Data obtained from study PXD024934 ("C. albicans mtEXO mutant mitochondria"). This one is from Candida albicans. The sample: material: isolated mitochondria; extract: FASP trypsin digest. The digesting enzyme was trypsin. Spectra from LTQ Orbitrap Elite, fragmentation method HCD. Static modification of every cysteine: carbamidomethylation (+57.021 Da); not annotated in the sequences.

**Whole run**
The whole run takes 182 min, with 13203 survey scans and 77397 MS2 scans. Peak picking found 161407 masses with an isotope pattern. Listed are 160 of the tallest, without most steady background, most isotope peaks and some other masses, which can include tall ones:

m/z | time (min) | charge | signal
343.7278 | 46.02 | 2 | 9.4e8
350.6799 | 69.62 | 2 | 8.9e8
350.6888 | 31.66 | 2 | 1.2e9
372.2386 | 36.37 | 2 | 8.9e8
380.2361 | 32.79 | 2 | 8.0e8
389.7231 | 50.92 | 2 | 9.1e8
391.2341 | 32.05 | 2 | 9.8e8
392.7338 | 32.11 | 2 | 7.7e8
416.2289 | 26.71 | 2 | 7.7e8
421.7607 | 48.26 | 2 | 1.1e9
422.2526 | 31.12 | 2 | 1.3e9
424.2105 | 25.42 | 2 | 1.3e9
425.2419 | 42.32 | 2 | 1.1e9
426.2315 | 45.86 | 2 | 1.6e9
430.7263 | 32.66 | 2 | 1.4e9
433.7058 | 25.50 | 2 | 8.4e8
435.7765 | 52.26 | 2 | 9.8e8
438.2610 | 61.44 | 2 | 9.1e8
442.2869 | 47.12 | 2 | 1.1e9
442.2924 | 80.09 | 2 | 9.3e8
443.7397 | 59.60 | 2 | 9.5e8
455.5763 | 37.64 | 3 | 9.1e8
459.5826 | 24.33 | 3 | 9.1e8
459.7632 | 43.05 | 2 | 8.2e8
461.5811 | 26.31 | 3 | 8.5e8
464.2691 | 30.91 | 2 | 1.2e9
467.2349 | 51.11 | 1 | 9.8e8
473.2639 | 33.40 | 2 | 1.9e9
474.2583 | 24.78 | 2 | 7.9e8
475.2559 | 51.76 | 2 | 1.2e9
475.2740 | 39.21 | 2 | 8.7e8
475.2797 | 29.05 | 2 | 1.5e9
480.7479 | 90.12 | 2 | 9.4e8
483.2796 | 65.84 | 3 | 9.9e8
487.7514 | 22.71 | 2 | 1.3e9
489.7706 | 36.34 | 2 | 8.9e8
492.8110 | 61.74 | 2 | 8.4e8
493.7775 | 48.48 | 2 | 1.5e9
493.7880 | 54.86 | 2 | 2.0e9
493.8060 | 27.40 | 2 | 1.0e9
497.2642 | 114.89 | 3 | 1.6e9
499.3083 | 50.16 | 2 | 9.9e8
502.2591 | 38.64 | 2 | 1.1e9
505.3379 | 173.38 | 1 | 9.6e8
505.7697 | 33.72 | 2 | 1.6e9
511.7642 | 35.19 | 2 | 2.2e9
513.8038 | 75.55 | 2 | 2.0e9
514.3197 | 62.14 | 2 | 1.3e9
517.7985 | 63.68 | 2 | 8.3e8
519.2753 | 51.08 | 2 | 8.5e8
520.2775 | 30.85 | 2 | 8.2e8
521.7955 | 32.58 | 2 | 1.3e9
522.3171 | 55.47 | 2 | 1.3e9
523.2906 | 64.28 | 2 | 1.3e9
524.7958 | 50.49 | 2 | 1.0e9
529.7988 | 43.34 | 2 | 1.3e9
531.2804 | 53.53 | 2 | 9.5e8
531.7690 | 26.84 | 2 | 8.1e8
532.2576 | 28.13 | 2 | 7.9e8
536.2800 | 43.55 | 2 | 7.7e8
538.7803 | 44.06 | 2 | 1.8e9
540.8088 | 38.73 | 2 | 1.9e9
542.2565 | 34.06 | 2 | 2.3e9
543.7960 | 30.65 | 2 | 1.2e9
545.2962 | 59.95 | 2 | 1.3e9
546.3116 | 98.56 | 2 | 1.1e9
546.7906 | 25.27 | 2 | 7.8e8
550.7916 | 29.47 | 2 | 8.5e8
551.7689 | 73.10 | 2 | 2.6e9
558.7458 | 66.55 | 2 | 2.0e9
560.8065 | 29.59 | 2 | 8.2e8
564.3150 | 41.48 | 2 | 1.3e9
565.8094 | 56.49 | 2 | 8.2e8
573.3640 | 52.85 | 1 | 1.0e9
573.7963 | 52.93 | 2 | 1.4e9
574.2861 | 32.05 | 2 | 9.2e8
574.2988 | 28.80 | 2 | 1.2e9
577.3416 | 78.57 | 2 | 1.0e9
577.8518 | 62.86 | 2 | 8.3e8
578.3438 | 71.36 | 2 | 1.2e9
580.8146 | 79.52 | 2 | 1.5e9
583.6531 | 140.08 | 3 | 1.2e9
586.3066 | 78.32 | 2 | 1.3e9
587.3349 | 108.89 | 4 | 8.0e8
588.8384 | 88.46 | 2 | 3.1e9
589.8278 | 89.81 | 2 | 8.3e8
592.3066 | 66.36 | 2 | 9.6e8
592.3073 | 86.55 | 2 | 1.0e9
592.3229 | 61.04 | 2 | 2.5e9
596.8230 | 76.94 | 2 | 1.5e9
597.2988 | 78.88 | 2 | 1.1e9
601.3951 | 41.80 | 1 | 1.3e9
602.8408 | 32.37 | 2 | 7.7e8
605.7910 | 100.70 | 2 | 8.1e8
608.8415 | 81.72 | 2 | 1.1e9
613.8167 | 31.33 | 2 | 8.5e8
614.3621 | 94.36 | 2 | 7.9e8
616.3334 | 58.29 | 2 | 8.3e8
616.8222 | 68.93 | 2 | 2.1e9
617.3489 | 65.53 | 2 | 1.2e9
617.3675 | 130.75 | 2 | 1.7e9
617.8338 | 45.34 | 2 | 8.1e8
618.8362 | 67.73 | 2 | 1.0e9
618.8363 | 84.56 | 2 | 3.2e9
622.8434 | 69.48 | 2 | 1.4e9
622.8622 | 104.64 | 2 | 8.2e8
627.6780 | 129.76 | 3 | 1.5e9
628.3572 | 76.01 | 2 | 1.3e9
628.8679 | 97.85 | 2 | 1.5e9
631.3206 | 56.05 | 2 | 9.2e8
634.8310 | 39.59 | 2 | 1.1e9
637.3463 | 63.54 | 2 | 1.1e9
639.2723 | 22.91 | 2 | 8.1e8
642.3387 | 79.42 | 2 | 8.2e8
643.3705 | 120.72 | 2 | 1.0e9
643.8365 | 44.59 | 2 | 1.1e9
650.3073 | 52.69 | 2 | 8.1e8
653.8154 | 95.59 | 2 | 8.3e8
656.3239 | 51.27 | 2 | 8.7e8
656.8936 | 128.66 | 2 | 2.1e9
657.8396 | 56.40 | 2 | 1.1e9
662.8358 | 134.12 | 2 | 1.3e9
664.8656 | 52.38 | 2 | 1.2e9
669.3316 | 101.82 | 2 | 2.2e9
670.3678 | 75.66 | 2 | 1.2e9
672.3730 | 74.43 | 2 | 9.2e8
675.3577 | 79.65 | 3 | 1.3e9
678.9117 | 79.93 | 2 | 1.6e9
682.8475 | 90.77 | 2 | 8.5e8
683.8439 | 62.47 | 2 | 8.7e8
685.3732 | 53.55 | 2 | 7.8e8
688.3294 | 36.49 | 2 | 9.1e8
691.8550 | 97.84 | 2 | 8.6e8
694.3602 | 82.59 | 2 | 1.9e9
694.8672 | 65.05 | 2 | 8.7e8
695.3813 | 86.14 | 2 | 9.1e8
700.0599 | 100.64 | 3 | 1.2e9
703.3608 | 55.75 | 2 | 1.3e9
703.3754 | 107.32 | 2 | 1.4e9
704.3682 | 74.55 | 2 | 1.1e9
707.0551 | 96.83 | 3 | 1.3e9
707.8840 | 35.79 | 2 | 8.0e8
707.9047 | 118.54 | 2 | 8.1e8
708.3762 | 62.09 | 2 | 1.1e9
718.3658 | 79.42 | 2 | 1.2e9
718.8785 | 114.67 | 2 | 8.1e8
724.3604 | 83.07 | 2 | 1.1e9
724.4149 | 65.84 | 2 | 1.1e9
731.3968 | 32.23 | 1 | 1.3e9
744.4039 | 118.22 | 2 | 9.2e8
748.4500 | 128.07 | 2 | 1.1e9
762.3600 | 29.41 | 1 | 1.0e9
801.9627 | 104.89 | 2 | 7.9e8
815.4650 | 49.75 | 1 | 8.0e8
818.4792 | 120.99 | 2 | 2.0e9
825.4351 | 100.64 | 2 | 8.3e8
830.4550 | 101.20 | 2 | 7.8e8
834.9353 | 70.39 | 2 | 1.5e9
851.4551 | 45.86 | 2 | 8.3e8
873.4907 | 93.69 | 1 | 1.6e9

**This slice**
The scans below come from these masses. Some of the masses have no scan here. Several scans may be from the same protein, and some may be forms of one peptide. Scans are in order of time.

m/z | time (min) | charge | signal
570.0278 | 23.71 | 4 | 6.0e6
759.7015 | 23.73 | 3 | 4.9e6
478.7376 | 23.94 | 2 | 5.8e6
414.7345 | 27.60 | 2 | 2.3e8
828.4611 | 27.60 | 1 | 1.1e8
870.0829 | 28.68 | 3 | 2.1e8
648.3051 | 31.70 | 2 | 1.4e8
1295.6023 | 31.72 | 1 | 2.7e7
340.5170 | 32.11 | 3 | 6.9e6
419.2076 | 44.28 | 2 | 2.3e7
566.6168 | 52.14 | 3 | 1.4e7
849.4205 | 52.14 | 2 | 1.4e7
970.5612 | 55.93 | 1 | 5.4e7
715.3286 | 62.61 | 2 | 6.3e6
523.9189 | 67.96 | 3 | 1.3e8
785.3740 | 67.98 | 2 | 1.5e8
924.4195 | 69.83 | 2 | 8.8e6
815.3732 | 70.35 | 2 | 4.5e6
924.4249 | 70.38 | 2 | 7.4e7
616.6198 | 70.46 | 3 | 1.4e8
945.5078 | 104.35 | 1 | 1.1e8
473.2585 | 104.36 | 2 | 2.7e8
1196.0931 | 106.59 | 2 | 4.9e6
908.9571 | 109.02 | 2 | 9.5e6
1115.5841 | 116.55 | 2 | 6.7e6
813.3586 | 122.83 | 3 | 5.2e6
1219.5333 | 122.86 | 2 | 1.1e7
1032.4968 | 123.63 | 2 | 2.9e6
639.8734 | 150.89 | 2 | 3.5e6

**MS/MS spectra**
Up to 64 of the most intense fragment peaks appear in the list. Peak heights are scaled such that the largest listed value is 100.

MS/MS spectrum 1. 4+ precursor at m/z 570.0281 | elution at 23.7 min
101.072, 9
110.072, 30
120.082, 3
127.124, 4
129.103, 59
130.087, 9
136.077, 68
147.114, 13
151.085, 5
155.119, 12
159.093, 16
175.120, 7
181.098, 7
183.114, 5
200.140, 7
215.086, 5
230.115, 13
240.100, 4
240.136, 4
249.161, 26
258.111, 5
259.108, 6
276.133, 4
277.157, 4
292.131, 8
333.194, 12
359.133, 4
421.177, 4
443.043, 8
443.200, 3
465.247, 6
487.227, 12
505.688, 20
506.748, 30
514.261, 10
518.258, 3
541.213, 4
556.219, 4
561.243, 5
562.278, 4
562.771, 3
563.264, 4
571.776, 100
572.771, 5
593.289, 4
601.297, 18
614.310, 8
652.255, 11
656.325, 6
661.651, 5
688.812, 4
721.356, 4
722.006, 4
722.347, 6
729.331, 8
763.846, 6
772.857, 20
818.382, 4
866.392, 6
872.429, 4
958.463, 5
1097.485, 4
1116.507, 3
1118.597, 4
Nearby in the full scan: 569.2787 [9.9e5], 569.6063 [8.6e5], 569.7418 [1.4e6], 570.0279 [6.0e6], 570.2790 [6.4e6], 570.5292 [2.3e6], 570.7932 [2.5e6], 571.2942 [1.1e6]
Likeliest peptide: IYQEAKPATQSGHHN[+0.9840]GSHWK - high
Source protein: NADH dehydrogenase [ubiquinone] iron-sulfur protein 4, mitochondrial (CAALFM_C101010WA, A0A1D8PCD3)
Annotation:
101.072: immonium Q
110.072: immonium H
129.103: y1-H2O
130.087: y1-NH3
136.077: immonium Y
147.114: y1
159.093: immonium W
249.161: a2
277.157: b2
333.194: y2
421.177: int(YQE)
614.310: y5
688.812: y12^2+
722.006: y19^3+
722.347: y19^3+ isotope
729.331: y6
763.846: y14-H2O^2+
772.857: y14^2+
866.392: y7
872.429: y16^2+

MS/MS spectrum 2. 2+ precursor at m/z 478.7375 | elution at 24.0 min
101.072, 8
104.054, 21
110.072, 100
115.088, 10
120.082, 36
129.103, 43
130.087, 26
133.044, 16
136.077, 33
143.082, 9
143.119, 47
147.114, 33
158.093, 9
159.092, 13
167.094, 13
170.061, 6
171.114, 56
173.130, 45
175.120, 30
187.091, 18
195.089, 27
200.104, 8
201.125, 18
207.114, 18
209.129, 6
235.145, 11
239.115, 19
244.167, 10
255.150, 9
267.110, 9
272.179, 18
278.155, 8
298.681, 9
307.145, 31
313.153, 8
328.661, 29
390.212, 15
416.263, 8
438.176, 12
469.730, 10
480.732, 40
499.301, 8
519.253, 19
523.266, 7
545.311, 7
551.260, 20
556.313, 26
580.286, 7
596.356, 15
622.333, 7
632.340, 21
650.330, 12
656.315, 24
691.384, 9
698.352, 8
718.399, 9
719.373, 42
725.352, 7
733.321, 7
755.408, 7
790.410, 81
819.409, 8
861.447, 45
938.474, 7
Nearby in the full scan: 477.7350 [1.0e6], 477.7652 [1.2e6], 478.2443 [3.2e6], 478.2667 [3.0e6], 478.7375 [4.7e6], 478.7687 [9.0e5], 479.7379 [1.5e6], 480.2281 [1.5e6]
Likeliest peptide: HGAGDLVCK - high
Source protein: Origin recognition complex subunit 2 family protein (FOB64_005600, A0A8H6F261)
Annotation:
110.072: immonium H
129.103: y1-H2O
130.087: y1-NH3
133.044: immonium C(cam)
147.114: y1
167.094: a2
195.089: b2
307.145: y2
438.176: b5
469.730: precursor-H2O^2+
523.266: a6
551.260: b6
622.333: a7
650.330: b7
819.409: y8

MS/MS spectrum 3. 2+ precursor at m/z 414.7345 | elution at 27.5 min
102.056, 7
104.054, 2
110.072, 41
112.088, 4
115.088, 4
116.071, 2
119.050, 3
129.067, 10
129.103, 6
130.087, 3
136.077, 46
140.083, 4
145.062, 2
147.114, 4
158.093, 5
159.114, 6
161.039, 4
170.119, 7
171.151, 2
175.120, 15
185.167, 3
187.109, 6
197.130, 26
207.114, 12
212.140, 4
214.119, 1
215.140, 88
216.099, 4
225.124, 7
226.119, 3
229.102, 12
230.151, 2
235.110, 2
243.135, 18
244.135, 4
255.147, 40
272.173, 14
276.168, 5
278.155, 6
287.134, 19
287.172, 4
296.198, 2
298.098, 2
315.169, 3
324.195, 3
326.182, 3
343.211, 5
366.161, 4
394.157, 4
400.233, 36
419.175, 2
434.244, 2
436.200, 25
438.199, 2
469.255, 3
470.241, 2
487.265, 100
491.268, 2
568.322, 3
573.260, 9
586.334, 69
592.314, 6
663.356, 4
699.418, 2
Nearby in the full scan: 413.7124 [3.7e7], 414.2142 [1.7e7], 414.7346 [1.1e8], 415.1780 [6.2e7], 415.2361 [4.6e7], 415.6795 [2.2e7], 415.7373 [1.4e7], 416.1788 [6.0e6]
Likeliest peptide: EIVSGAPR - high
Source protein: NADH dehydrogenase [ubiquinone] iron-sulfur protein 4, mitochondrial (CAALFM_C101010WA, A0A1D8PCD3)
Annotation:
102.056: a1
112.088: immonium R-NH3
129.067: int(GA)
145.062: int(SG)
158.093: y1-NH3
159.114: int(VS-CO)
175.120: y1
187.109: int(VS)
215.140: a2
216.099: int(SGA)
225.124: b2-H2O
226.119: int(GAP)
243.135: b2
244.135: y5^2+
255.147: y2-NH3
272.173: y2
315.169: int(VSGA)
324.195: b3-H2O
326.182: y3-NH3
343.211: y3
400.233: y4
469.255: y5-H2O
470.241: y5-NH3
487.265: y5
568.322: y6-H2O
586.334: y6
699.418: y7
Another precursor seems to contribute: YATGGVMK (2+, m/z 413.71): y1 147.114, b2 235.110, y2 278.155, y4 434.244, y5 491.268, y6 592.314, y7 663.356

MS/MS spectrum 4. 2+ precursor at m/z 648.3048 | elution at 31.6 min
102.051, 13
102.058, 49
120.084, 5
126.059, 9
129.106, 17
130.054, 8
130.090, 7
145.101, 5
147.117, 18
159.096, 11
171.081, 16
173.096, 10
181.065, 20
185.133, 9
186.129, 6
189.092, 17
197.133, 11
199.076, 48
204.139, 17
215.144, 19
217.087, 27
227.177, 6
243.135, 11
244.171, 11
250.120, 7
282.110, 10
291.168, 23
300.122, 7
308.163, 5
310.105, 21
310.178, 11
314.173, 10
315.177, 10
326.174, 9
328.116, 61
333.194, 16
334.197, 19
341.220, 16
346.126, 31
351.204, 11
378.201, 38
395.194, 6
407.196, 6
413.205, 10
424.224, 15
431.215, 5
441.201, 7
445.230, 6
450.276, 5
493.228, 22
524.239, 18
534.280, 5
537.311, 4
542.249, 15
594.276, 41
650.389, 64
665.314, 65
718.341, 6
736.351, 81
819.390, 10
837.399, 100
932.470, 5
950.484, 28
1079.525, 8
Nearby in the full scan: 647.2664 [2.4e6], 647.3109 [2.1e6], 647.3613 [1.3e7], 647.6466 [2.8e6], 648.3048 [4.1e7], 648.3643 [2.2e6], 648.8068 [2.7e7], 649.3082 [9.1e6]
Likeliest peptide: Q[+0.9840]SELTAATDSSGK - high
Source protein: NADH dehydrogenase [ubiquinone] iron-sulfur protein 4, mitochondrial (CAALFM_C101010WA, A0A1D8PCD3)
Annotation:
243.135: int(EL)
291.168: y3
328.116: b3-H2O
346.126: b3
378.201: y4
431.215: int(SELT)
441.201: b4-H2O
493.228: y5
542.249: b5-H2O
594.276: y6
665.314: y7
718.341: y8-H2O
736.351: y8
819.390: y9-H2O
837.399: y9
932.470: y10-H2O
950.484: y10
1079.525: y11

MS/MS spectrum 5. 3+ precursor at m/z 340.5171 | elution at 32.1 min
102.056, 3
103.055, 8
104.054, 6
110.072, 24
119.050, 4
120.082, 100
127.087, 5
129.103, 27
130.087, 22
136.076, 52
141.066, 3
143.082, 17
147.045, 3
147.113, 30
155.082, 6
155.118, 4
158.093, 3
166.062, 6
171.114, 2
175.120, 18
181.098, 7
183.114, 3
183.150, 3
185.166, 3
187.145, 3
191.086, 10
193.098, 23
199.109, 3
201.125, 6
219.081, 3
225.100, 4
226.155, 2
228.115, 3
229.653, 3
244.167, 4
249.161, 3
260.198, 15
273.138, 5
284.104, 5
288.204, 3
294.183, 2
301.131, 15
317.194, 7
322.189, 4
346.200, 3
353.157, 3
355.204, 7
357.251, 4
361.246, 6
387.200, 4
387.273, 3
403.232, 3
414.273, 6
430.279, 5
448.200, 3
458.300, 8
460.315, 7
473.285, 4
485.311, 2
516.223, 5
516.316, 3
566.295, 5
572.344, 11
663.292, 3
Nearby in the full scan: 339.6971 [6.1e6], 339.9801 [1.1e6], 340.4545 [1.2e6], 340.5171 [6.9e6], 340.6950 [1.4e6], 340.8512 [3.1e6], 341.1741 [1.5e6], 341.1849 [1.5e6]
Likeliest peptide: FYHSAGPLK - high
Source protein: NADH dehydrogenase [ubiquinone] iron-sulfur protein 4, mitochondrial (CAALFM_C101010WA, A0A1D8PCD3)
Annotation:
110.072: immonium H
120.082: immonium F
127.087: int(GP-CO)
129.103: y1-H2O
130.087: y1-NH3
136.076: immonium Y
147.113: y1
155.082: int(GP)
225.100: int(HS)
260.198: y2
273.138: int(YH-CO)
301.131: int(YH)
346.200: y7-H2O^2+
353.157: int(HSAG)
355.204: y7^2+
357.251: y3
414.273: y4
448.200: b3
485.311: y5
572.344: y6
663.292: b6

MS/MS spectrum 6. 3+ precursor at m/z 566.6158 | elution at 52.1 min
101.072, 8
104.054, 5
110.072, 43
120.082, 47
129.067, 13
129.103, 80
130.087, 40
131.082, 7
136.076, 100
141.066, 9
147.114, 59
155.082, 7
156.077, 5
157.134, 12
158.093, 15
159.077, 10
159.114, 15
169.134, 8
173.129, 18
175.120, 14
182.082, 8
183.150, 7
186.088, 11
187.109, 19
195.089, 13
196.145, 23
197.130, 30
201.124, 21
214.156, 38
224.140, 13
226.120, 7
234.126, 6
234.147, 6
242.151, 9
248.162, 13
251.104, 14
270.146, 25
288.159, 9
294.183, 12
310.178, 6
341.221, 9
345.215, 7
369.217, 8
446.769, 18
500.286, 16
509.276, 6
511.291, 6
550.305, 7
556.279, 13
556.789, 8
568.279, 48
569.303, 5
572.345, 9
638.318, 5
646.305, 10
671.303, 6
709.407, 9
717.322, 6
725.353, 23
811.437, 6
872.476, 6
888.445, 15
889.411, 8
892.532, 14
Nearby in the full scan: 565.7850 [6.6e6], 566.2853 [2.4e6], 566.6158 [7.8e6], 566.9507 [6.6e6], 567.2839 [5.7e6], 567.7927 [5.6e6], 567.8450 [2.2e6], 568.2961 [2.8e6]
Likeliest peptide: KDYSANFYHSAGPLK - fairly high
Source protein: NADH dehydrogenase [ubiquinone] iron-sulfur protein 4, mitochondrial (CAALFM_C101010WA, A0A1D8PCD3)
Annotation:
110.072: immonium H
120.082: immonium F
129.103: y1-H2O
130.087: y1-NH3
136.076: immonium Y
147.114: y1
226.120: b2-H2O
572.345: y6
671.303: b12^2+
709.407: y7
872.476: y8

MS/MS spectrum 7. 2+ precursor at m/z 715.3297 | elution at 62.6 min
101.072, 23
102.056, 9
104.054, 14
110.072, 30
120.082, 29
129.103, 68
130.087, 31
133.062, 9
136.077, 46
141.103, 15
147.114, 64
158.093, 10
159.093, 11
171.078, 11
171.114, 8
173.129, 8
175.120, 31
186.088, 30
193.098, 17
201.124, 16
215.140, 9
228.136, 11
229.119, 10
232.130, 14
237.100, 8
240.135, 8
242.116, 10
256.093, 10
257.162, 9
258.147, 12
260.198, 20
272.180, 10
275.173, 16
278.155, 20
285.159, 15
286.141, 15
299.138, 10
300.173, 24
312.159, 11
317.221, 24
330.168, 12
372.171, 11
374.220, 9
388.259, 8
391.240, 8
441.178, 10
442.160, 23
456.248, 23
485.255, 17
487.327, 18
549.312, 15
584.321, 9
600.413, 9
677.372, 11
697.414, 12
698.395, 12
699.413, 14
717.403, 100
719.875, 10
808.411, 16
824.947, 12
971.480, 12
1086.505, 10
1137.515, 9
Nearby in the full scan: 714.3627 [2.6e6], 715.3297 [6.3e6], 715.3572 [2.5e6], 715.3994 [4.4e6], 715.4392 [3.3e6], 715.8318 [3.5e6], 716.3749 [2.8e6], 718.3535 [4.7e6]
Likeliest peptide: QGSADYMQGTIMK - high
Source protein: NADH dehydrogenase [ubiquinone] iron-sulfur protein 4, mitochondrial (CAALFM_C101010WA, A0A1D8PCD3)
Annotation:
101.072: a1
104.054: immonium M
129.103: y1-H2O
130.087: y1-NH3
136.077: immonium Y
147.114: y1
158.093: a2
186.088: b2
256.093: b3-NH3
278.155: y2
391.240: y3
441.178: b5-H2O
442.160: b5-NH3
549.312: y5
677.372: y6
808.411: y7
971.480: y8
1086.505: y9

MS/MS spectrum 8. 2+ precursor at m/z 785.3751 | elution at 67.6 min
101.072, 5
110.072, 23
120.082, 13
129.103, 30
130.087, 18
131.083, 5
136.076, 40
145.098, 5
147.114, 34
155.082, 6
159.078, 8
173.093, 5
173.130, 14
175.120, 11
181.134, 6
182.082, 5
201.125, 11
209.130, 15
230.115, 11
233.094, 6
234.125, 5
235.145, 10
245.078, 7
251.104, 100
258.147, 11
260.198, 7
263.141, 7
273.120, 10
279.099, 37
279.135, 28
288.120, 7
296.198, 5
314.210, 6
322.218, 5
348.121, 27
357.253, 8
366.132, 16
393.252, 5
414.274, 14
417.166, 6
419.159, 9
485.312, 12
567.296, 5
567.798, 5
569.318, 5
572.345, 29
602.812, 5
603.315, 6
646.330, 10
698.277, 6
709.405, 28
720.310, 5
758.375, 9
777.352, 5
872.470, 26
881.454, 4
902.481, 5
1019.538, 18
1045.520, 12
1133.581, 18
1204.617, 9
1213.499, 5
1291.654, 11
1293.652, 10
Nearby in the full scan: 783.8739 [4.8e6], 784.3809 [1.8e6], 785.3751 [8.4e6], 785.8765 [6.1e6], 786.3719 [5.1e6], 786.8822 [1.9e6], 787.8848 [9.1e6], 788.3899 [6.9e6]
Compared with scan 6, the neutral mass is about 128.09 Da lighter. Recurring here: scan 6's y1, y6, y7 and y8.
Likeliest peptide: DYSANFYHSAGPLK - high
Source protein: NADH dehydrogenase [ubiquinone] iron-sulfur protein 4, mitochondrial (CAALFM_C101010WA, A0A1D8PCD3)
Annotation:
110.072: immonium H
120.082: immonium F
129.103: y1-H2O
130.087: y1-NH3
131.083: int(SA-CO)
136.076: immonium Y
147.114: y1
155.082: int(GP)
159.078: int(SA)
251.104: a2
260.198: y2
273.120: int(SAN)
279.099: b2
348.121: b3-H2O
357.253: y3
366.132: b3
414.274: y4
419.159: b4-H2O
485.312: y5
567.296: y10^2+
567.798: y10^2+ isotope
572.345: y6
602.812: y11^2+
603.315: y11^2+ isotope
646.330: y12^2+
698.277: b6
709.405: y7
872.470: y8
1019.538: y9
1133.581: y10
1204.617: y11
1213.499: b11
1291.654: y12

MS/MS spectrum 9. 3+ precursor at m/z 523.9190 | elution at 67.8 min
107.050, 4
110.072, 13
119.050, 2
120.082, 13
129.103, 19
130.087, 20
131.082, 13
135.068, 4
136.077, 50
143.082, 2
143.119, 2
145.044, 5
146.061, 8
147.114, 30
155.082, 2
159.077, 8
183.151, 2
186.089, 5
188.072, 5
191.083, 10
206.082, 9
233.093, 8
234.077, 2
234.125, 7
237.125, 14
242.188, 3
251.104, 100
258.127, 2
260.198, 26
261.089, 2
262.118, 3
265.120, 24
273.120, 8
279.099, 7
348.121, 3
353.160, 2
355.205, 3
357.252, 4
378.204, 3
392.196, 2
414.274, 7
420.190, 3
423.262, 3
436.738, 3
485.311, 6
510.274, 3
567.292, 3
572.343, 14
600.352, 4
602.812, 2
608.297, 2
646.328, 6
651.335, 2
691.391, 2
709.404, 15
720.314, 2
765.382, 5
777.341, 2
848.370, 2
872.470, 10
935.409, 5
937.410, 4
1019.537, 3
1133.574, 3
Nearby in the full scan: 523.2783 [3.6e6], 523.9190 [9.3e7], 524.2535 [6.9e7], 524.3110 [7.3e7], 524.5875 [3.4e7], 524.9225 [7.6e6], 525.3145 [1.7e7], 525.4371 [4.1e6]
Same neutral mass as scan 8, at another charge and at about the same time. The peaks in common include scan 8's y6, y7, y8, y9, y10, y10^2+, y11^2+ and y12^2+.
Likeliest peptide: DYSANFYHSAGPLK - high
Source protein: NADH dehydrogenase [ubiquinone] iron-sulfur protein 4, mitochondrial (CAALFM_C101010WA, A0A1D8PCD3)
Annotation:
110.072: immonium H
120.082: immonium F
129.103: y1-H2O
130.087: y1-NH3
131.082: int(SA-CO)
136.077: immonium Y
147.114: y1
155.082: int(GP)
159.077: int(SA)
186.089: int(AN)
234.125: int(NF-CO)
242.188: y2-H2O
251.104: a2
260.198: y2
261.089: b2-H2O
262.118: int(NF)
273.120: int(SAN)
279.099: b2
348.121: b3-H2O
353.160: int(HSAG)
355.205: y7^2+
357.252: y3
414.274: y4
420.190: int(SANF)
436.738: y8^2+
485.311: y5
510.274: y9^2+
567.292: y10^2+
572.343: y6
602.812: y11^2+
646.328: y12^2+
691.391: y7-H2O
709.404: y7
872.470: y8
1019.537: y9
1133.574: y10

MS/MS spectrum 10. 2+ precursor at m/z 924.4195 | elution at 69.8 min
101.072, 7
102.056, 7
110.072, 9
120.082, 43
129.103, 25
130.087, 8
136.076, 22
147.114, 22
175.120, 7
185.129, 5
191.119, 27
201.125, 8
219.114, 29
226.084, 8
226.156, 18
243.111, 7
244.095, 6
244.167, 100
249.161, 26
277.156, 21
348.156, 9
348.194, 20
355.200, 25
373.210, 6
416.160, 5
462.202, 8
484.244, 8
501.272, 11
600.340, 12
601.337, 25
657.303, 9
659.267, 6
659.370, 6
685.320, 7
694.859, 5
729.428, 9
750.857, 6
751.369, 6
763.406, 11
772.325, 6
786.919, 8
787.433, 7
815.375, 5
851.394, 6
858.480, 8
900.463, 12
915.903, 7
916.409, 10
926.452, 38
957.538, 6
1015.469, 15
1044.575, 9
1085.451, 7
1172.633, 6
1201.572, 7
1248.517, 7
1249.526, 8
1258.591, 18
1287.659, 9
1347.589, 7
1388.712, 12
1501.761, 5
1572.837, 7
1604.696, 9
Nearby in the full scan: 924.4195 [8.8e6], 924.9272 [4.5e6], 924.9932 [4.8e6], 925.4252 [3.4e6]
Likeliest peptide: FAENQGWDHYVQEPK - fairly high
Source protein: NADH dehydrogenase [ubiquinone] iron-sulfur protein 4, mitochondrial (CAALFM_C101010WA, A0A1D8PCD3)
Annotation:
101.072: immonium Q
102.056: immonium E
110.072: immonium H
120.082: immonium F
129.103: y1-H2O
130.087: y1-NH3
136.076: immonium Y
147.114: y1
191.119: a2
219.114: b2
226.084: int(EN-H2O)
226.156: y2-H2O
243.111: int(NQ)
244.095: int(EN)
244.167: y2
348.156: b3
355.200: y3-H2O
373.210: y3
416.160: int(DHY)
462.202: b4
484.244: y4-NH3
501.272: y4
600.340: y5
685.320: y11-NH3^2+
750.857: y12^2+
763.406: y6
815.375: y13^2+
900.463: y7
1085.451: b9
1201.572: y9
1248.517: b10
1249.526: b10 isotope
1258.591: y10
1347.589: b11
1604.696: b13
Another precursor seems to contribute: YIALTDQSVEKPESLR (2+, m/z 924.99): y1 175.120, b2 277.156, b3 348.194, y5 601.337, y6 729.428, y7 858.480, y8 957.538, y9 1044.575, y10 1172.633, y11 1287.659, y12 1388.712, y14 1572.837

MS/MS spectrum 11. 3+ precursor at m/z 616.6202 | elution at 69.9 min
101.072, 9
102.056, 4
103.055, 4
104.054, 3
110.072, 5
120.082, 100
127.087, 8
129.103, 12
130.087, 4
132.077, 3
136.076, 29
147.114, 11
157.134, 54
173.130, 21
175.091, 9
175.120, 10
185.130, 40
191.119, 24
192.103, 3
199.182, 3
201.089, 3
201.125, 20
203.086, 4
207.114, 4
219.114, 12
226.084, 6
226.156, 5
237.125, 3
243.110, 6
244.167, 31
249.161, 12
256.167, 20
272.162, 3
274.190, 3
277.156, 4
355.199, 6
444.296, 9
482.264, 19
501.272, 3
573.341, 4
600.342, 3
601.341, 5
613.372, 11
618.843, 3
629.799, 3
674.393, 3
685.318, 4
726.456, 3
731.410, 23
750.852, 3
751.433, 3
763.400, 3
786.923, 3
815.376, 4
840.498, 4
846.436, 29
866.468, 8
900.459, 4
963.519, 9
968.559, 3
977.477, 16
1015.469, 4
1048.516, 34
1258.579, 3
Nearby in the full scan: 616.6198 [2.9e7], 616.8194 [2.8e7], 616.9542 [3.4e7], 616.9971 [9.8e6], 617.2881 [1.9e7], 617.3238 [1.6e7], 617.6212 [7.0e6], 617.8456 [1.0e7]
Same neutral mass as scan 10, in a different charge state and at about the same time. The peaks in common include that scan's y2, y4, y5, y6, y7, y10, y12^2+ and y13^2+.
Likeliest peptide: FAENQGWDHYVQEPK - high
Source protein: NADH dehydrogenase [ubiquinone] iron-sulfur protein 4, mitochondrial (CAALFM_C101010WA, A0A1D8PCD3)
Annotation:
101.072: immonium Q
102.056: immonium E
110.072: immonium H
120.082: immonium F
129.103: y1-H2O
130.087: y1-NH3
136.076: immonium Y
147.114: y1
191.119: a2
219.114: b2
226.156: y2-H2O
244.167: y2
355.199: y3-H2O
501.272: y4
600.342: y5
629.799: y10^2+
685.318: y11-NH3^2+
750.852: y12^2+
763.400: y6
815.376: y13^2+
900.459: y7
1015.469: y8
1258.579: y10
Another precursor seems to contribute: AIAMDGTEGLVR (2+, m/z 616.82): y1 175.120, b2 185.130, b3 256.167, y2 274.190, y4 444.296, y5 573.341, y7 731.410, y8 846.436, y9 977.477, y10 1048.516

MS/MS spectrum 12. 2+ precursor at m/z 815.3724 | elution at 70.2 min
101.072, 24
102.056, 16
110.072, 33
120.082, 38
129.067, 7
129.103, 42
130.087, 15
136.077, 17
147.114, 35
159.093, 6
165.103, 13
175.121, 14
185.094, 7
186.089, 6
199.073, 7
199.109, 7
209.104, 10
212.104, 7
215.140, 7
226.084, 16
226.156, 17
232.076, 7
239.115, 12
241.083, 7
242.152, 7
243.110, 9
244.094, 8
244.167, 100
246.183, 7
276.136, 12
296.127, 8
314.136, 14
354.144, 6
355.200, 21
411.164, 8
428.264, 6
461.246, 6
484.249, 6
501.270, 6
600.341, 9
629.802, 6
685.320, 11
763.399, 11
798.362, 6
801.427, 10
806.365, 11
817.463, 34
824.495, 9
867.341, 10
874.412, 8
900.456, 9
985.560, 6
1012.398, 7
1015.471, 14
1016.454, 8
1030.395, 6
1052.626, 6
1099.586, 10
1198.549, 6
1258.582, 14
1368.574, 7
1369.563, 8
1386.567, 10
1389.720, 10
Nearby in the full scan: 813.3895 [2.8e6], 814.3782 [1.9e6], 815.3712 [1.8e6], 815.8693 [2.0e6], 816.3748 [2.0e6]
Compared with scan 10, the neutral mass is about 218.09 Da lighter. Recurring here: that scan's y1, y2, y4, y5, y6, y7 and y10. Shifted by that mass: that scan's b9 to 867.341 (b7 here).
Likeliest peptide: ENQGWDHYVQEPK - high
Source protein: NADH dehydrogenase [ubiquinone] iron-sulfur protein 4, mitochondrial (CAALFM_C101010WA, A0A1D8PCD3)
Annotation:
101.072: immonium Q
102.056: a1
110.072: immonium H
129.103: y1-H2O
130.087: y1-NH3
136.077: immonium Y
147.114: y1
159.093: immonium W
186.089: int(QG)
226.084: b2-H2O
226.156: y2-H2O
243.110: int(NQ)
244.094: b2
244.167: y2
354.144: b3-H2O
355.200: y3-H2O
411.164: b4-H2O
484.249: y4-NH3
501.270: y4
600.341: y5
629.802: y10^2+
685.320: y11-NH3^2+
763.399: y6
806.365: precursor-H2O^2+
867.341: b7
900.456: y7
1012.398: b8-H2O
1015.471: y8
1030.395: b8
1258.582: y10
1368.574: b11-H2O
1369.563: b11-NH3
1386.567: b11

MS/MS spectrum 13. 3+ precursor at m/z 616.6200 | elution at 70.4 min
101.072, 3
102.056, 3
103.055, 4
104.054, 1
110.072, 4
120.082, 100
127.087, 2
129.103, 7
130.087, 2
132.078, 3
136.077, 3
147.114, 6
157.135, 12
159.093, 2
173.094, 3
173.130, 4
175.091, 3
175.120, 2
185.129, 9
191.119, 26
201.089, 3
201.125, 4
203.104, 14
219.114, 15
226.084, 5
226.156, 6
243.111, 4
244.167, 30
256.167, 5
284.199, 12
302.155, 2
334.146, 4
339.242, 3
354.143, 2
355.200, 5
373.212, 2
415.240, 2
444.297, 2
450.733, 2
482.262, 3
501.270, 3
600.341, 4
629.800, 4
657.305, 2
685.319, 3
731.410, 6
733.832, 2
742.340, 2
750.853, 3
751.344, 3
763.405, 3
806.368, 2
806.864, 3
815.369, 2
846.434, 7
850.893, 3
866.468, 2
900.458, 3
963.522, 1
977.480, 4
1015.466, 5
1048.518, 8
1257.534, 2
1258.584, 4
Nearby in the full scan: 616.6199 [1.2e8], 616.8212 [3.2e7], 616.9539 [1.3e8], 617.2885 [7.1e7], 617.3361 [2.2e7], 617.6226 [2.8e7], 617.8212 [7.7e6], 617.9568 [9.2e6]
The same precursor as scan 11. Recurring here: scan 11's y4, y5, y6, y7, y10, y10^2+, y12^2+ and y13^2+.
Likeliest peptide: FAENQGWDHYVQEPK - high
Source protein: NADH dehydrogenase [ubiquinone] iron-sulfur protein 4, mitochondrial (CAALFM_C101010WA, A0A1D8PCD3)
Annotation:
101.072: immonium Q
102.056: immonium E
110.072: immonium H
120.082: immonium F
129.103: y1-H2O
130.087: y1-NH3
136.077: immonium Y
147.114: y1
159.093: immonium W
173.094: int(AE-CO)
191.119: a2
201.089: int(AE)
219.114: b2
226.156: y2-H2O
243.111: int(NQ)
244.167: y2
355.200: y3-H2O
373.212: y3
450.733: y7^2+
501.270: y4
600.341: y5
629.800: y10^2+
685.319: y11-NH3^2+
742.340: y12-NH3^2+
750.853: y12^2+
763.405: y6
806.368: y13-H2O^2+
806.864: y13-NH3^2+
815.369: y13^2+
850.893: y14^2+
900.458: y7
1258.584: y10
Another precursor seems to contribute: AIAMDGTEGLVR (2+, m/z 616.82): y1 175.120, b2 185.129, b3 256.167, y4 444.297, y7 731.410, y8 846.434, y9 977.480, y10 1048.518

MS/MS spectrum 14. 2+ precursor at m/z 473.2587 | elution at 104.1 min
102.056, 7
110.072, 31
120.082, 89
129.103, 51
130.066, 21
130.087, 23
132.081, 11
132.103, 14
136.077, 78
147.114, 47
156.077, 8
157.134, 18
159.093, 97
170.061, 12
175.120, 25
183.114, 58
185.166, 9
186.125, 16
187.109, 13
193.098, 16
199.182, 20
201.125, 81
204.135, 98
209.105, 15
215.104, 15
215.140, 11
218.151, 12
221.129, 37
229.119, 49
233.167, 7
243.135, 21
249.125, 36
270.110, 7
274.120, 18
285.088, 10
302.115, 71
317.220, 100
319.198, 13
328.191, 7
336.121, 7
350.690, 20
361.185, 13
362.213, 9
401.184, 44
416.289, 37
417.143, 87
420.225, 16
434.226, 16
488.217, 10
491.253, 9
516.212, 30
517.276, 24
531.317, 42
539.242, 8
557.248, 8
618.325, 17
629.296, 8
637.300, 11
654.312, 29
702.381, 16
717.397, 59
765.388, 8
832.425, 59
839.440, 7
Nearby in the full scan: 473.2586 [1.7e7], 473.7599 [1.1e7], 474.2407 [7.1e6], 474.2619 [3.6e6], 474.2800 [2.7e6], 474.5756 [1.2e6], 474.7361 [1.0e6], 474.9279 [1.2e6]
Likeliest peptide: LDWDVLGK - high
Source protein: NADH dehydrogenase [ubiquinone] iron-sulfur protein 4, mitochondrial (CAALFM_C101010WA, A0A1D8PCD3)
Annotation:
129.103: y1-H2O
130.087: y1-NH3
147.114: y1
159.093: immonium W
186.125: y2-H2O
187.109: y2-NH3
201.125: a2
204.135: y2
229.119: b2
317.220: y3
328.191: int(DVL)
350.690: y6-NH3^2+
401.184: int(WDV)
416.289: y4
417.143: int(DWD)
516.212: int(DWDV)
531.317: y5
629.296: b5
717.397: y6
832.425: y7

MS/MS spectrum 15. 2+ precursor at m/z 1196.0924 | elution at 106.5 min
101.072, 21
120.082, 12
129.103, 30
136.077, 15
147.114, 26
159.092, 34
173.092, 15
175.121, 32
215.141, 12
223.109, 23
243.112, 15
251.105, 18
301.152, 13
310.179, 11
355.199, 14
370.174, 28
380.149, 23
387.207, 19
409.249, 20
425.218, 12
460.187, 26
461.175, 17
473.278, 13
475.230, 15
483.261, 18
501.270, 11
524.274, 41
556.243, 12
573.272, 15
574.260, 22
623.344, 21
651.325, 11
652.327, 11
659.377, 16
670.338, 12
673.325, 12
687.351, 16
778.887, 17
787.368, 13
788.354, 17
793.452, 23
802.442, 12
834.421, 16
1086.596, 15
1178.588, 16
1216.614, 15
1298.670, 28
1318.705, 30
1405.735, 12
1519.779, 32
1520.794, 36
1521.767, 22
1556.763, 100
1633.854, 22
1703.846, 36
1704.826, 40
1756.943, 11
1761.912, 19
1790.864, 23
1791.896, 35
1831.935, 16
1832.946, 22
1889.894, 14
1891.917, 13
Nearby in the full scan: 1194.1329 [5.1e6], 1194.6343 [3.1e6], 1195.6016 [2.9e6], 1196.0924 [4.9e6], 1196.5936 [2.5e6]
Likeliest peptide: TAQSLWFPNENTENVQAEAIK isolated at M+1 - fairly high
Source protein: a variant or close relative of Origin recognition complex subunit 2 family protein (FOB64_005600, A0A8H6F261)
Annotation:
101.072: immonium Q
120.082: immonium F
129.103: y1-H2O
147.114: y1
159.092: immonium W
173.092: b2
301.152: b3
370.174: b4-H2O
387.207: int(SLW)
473.278: a5
483.261: b5-H2O
501.270: b5
556.243: int(PNENT)
659.377: y6
687.351: b6
778.887: y14^2+
834.421: b7
1216.614: y11
1556.763: y14
1703.846: y15
1889.894: y16

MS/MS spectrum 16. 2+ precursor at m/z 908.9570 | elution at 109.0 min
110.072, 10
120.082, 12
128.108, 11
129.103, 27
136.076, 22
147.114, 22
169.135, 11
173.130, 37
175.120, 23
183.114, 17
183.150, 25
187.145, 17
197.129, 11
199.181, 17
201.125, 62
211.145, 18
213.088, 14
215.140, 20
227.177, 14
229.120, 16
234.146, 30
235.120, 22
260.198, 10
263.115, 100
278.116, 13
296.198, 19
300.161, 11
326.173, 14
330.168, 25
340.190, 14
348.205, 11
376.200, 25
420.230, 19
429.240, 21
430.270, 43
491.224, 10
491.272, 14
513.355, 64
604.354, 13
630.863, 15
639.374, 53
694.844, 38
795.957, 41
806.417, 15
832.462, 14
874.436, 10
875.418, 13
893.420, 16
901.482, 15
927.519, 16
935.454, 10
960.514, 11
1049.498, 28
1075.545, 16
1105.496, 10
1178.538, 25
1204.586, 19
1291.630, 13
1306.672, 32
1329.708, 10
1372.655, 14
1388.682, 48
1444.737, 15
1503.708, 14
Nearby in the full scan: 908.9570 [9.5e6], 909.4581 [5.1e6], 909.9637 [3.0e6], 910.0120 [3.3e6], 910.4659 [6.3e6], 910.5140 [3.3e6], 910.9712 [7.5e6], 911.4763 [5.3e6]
Likeliest peptide: VTIDPLENESDIACLK - high
Source protein: Origin recognition complex subunit 2 family protein (FOB64_005600, A0A8H6F261)
Annotation:
129.103: y1-H2O
147.114: y1
173.130: a2
183.114: b2-H2O
201.125: b2
260.198: y2
296.198: b3-H2O
326.173: int(IDP)
330.168: int(TID)
340.190: int(PLE)
420.230: y3
429.240: b4
491.272: y4
604.354: y5
639.374: b6
694.844: y12^2+
806.417: y7
935.454: y8
1049.498: y9
1178.538: y10
1291.630: y11
1388.682: y12
1503.708: y13

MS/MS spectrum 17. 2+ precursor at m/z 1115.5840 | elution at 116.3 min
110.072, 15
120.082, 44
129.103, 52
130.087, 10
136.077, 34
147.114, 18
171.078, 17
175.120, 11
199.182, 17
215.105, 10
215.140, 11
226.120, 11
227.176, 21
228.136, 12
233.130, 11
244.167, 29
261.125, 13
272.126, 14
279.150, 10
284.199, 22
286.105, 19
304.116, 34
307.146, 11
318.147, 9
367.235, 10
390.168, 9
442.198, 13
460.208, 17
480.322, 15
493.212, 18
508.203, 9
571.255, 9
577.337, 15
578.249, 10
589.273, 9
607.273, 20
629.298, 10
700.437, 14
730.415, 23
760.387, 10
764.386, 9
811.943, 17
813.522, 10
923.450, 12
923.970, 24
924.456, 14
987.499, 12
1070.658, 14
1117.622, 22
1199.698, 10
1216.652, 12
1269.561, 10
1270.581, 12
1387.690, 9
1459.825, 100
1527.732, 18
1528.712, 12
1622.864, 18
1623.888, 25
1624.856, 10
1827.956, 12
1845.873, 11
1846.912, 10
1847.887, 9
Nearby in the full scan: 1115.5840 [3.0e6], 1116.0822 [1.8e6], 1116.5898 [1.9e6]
Likeliest peptide: no reliable match
Several fragments fit a peptide of similar m/z: STDVGFYPYEGSIINLTKPK (2+, m/z 1115.09): y1 147.114, y2 244.167, b3 304.116, b6 607.273, y6 700.437, y7 813.522, y10 1070.658, y11 1199.698

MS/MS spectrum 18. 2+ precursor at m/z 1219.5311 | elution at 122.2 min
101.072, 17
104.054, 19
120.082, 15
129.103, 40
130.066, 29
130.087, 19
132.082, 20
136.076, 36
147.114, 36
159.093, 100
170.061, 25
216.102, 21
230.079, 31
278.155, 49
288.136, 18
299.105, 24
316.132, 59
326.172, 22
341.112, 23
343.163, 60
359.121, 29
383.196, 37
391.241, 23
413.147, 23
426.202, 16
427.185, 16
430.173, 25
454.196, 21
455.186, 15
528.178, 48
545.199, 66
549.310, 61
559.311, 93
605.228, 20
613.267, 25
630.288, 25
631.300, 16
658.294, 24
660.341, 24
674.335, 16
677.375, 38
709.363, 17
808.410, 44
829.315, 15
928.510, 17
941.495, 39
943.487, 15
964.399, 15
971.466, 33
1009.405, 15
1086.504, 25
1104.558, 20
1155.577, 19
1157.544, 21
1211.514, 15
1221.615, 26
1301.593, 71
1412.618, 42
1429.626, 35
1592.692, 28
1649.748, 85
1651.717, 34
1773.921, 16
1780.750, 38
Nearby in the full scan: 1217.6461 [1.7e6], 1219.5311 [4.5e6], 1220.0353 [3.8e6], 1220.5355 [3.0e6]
Against scan 7, this peptide measures about 1008.40 Da heavier. Shared peaks include scan 7's y1, y2, y3, y5, y6, y7, y8 and y9.
Likeliest peptide: WENDLMGYQGSADYMQGTIMK - high
Source protein: NADH dehydrogenase [ubiquinone] iron-sulfur protein 4, mitochondrial (CAALFM_C101010WA, A0A1D8PCD3)
Annotation:
101.072: immonium Q
104.054: immonium M
129.103: y1-H2O
130.087: y1-NH3
136.076: immonium Y
147.114: y1
159.093: immonium W
230.079: int(ND)
278.155: y2
288.136: a2
316.132: b2
341.112: int(END-H2O)
343.163: int(NDL)
359.121: int(END)
391.241: y3
413.147: b3-NH3
430.173: b3
528.178: b4-NH3
545.199: b4
549.310: y5
630.288: a5
658.294: b5
660.341: y6-NH3
677.375: y6
808.410: y7
829.315: b7-NH3
971.466: y8
1009.405: b8
1086.504: y9
1157.544: y10
1301.593: y12
1412.618: y13-NH3
1429.626: y13
1592.692: y14
1649.748: y15
1780.750: y16

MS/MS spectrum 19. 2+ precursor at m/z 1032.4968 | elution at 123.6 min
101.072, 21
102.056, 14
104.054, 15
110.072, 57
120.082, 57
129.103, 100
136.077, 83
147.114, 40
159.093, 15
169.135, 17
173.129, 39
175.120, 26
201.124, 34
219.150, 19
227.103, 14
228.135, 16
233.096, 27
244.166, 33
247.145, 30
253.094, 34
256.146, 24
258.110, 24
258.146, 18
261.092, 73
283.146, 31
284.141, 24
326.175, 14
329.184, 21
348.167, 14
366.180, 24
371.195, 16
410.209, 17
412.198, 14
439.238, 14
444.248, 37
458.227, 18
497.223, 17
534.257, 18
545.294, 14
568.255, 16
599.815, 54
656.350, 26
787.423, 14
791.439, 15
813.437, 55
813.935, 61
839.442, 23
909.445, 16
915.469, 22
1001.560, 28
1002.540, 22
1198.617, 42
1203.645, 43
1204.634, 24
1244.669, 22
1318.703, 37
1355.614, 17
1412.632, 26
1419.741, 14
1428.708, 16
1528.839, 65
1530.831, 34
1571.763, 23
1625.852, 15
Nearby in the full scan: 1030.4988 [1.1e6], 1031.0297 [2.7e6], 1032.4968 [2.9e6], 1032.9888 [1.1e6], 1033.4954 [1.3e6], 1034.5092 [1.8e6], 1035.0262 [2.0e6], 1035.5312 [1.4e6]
Likeliest peptide: VFYLEGPEGYFEQQTTR - medium
Source protein: Origin recognition complex subunit 2 family protein (FOB64_005600, A0A8H6F261), if the peptide is right
Annotation:
101.072: immonium Q
102.056: immonium E
120.082: immonium F
136.077: immonium Y
175.120: y1
219.150: a2
247.145: b2
410.209: b3
909.445: y7
1355.614: y11
1412.632: y12

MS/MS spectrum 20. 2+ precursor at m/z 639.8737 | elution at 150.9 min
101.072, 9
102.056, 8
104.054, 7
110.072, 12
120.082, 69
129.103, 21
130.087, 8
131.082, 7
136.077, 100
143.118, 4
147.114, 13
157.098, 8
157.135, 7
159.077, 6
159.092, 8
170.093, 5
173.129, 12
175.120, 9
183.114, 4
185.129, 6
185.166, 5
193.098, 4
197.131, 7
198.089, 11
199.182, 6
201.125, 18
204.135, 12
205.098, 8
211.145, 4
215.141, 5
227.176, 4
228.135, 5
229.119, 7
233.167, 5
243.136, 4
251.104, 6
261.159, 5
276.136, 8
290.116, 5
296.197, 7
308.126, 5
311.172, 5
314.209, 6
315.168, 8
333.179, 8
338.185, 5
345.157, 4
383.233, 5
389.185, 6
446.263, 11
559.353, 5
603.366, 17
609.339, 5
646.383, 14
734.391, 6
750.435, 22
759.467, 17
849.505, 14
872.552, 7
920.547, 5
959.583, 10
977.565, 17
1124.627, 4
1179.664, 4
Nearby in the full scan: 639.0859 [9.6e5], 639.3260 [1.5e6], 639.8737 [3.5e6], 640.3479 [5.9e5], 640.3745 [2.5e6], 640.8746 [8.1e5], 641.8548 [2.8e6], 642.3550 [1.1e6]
Likeliest peptide: VGYSILSILEGK - high
Source protein: Origin recognition complex subunit 2 family protein (FOB64_005600, A0A8H6F261)
Annotation:
102.056: immonium E
129.103: a2
130.087: y1-NH3
136.077: immonium Y
147.114: y1
157.098: b2
204.135: y2
290.116: int(GYS-H2O)
296.197: int(SIL-H2O)
308.126: int(GYS)
314.209: int(SIL)
315.168: y3-H2O
333.179: y3
389.185: b4-H2O
446.263: y4
559.353: y5
646.383: y6
759.467: y7
872.552: y8
959.583: y9
1179.664: y11

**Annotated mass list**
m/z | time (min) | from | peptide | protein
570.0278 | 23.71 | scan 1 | IYQEAKPATQSGHHN[+0.9840]GSHWK | CAALFM_C101010WA
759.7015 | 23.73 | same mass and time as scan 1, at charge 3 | IYQEAKPATQSGHHN[+0.9840]GSHWK | CAALFM_C101010WA
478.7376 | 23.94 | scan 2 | HGAGDLVCK | Origin recognition complex subunit 2 family protein (A0A8H6F261)
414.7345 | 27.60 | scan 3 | EIVSGAPR | CAALFM_C101010WA
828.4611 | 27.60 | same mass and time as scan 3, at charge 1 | EIVSGAPR | CAALFM_C101010WA
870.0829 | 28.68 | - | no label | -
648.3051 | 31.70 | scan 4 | Q[+0.9840]SELTAATDSSGK | CAALFM_C101010WA
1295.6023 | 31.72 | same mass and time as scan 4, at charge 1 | Q[+0.9840]SELTAATDSSGK | CAALFM_C101010WA
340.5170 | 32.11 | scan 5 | FYHSAGPLK | CAALFM_C101010WA
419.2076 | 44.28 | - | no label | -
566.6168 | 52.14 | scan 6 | KDYSANFYHSAGPLK | CAALFM_C101010WA
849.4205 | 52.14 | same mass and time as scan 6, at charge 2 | KDYSANFYHSAGPLK | CAALFM_C101010WA
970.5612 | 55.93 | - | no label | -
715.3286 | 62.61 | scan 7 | QGSADYMQGTIMK | CAALFM_C101010WA
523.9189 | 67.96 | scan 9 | DYSANFYHSAGPLK | CAALFM_C101010WA
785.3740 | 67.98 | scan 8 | DYSANFYHSAGPLK | CAALFM_C101010WA
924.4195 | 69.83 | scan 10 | FAENQGWDHYVQEPK | CAALFM_C101010WA
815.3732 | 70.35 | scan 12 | ENQGWDHYVQEPK | CAALFM_C101010WA
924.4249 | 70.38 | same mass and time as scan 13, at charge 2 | FAENQGWDHYVQEPK | CAALFM_C101010WA
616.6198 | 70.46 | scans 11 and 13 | FAENQGWDHYVQEPK | CAALFM_C101010WA
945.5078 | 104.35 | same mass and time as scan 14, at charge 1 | LDWDVLGK | CAALFM_C101010WA
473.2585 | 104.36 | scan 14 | LDWDVLGK | CAALFM_C101010WA
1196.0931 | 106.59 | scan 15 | TAQSLWFPNENTENVQAEAIK isolated at M+1 | a variant or close relative of Origin recognition complex subunit 2 family protein (A0A8H6F261)
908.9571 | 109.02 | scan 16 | VTIDPLENESDIACLK | Origin recognition complex subunit 2 family protein (A0A8H6F261)
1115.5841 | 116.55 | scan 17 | no label | -
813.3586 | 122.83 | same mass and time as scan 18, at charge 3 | WENDLMGYQGSADYMQGTIMK | CAALFM_C101010WA
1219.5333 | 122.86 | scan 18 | WENDLMGYQGSADYMQGTIMK | CAALFM_C101010WA
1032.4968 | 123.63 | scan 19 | VFYLEGPEGYFEQQTTR (uncertain) | Origin recognition complex subunit 2 family protein (A0A8H6F261), if the peptide is right
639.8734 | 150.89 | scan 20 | VGYSILSILEGK | Origin recognition complex subunit 2 family protein (A0A8H6F261)

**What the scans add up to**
- Scans 1, 3, 4, 5, 6, 7, 8, 9, 10, 11, 12, 13, 14 and 18: 11 peptides of NADH dehydrogenase [ubiquinone] iron-sulfur protein 4, mitochondrial (CAALFM_C101010WA, A0A1D8PCD3). These scans cover residues 25-45, 55-82, 86-106, 116-130 and 137-151 of its 156 residues.
- Scans 2, 15, 16 and 20: 4 peptides of Origin recognition complex subunit 2 family protein (FOB64_005600, A0A8H6F261) or of its close relatives. Scan 19 may belong here too.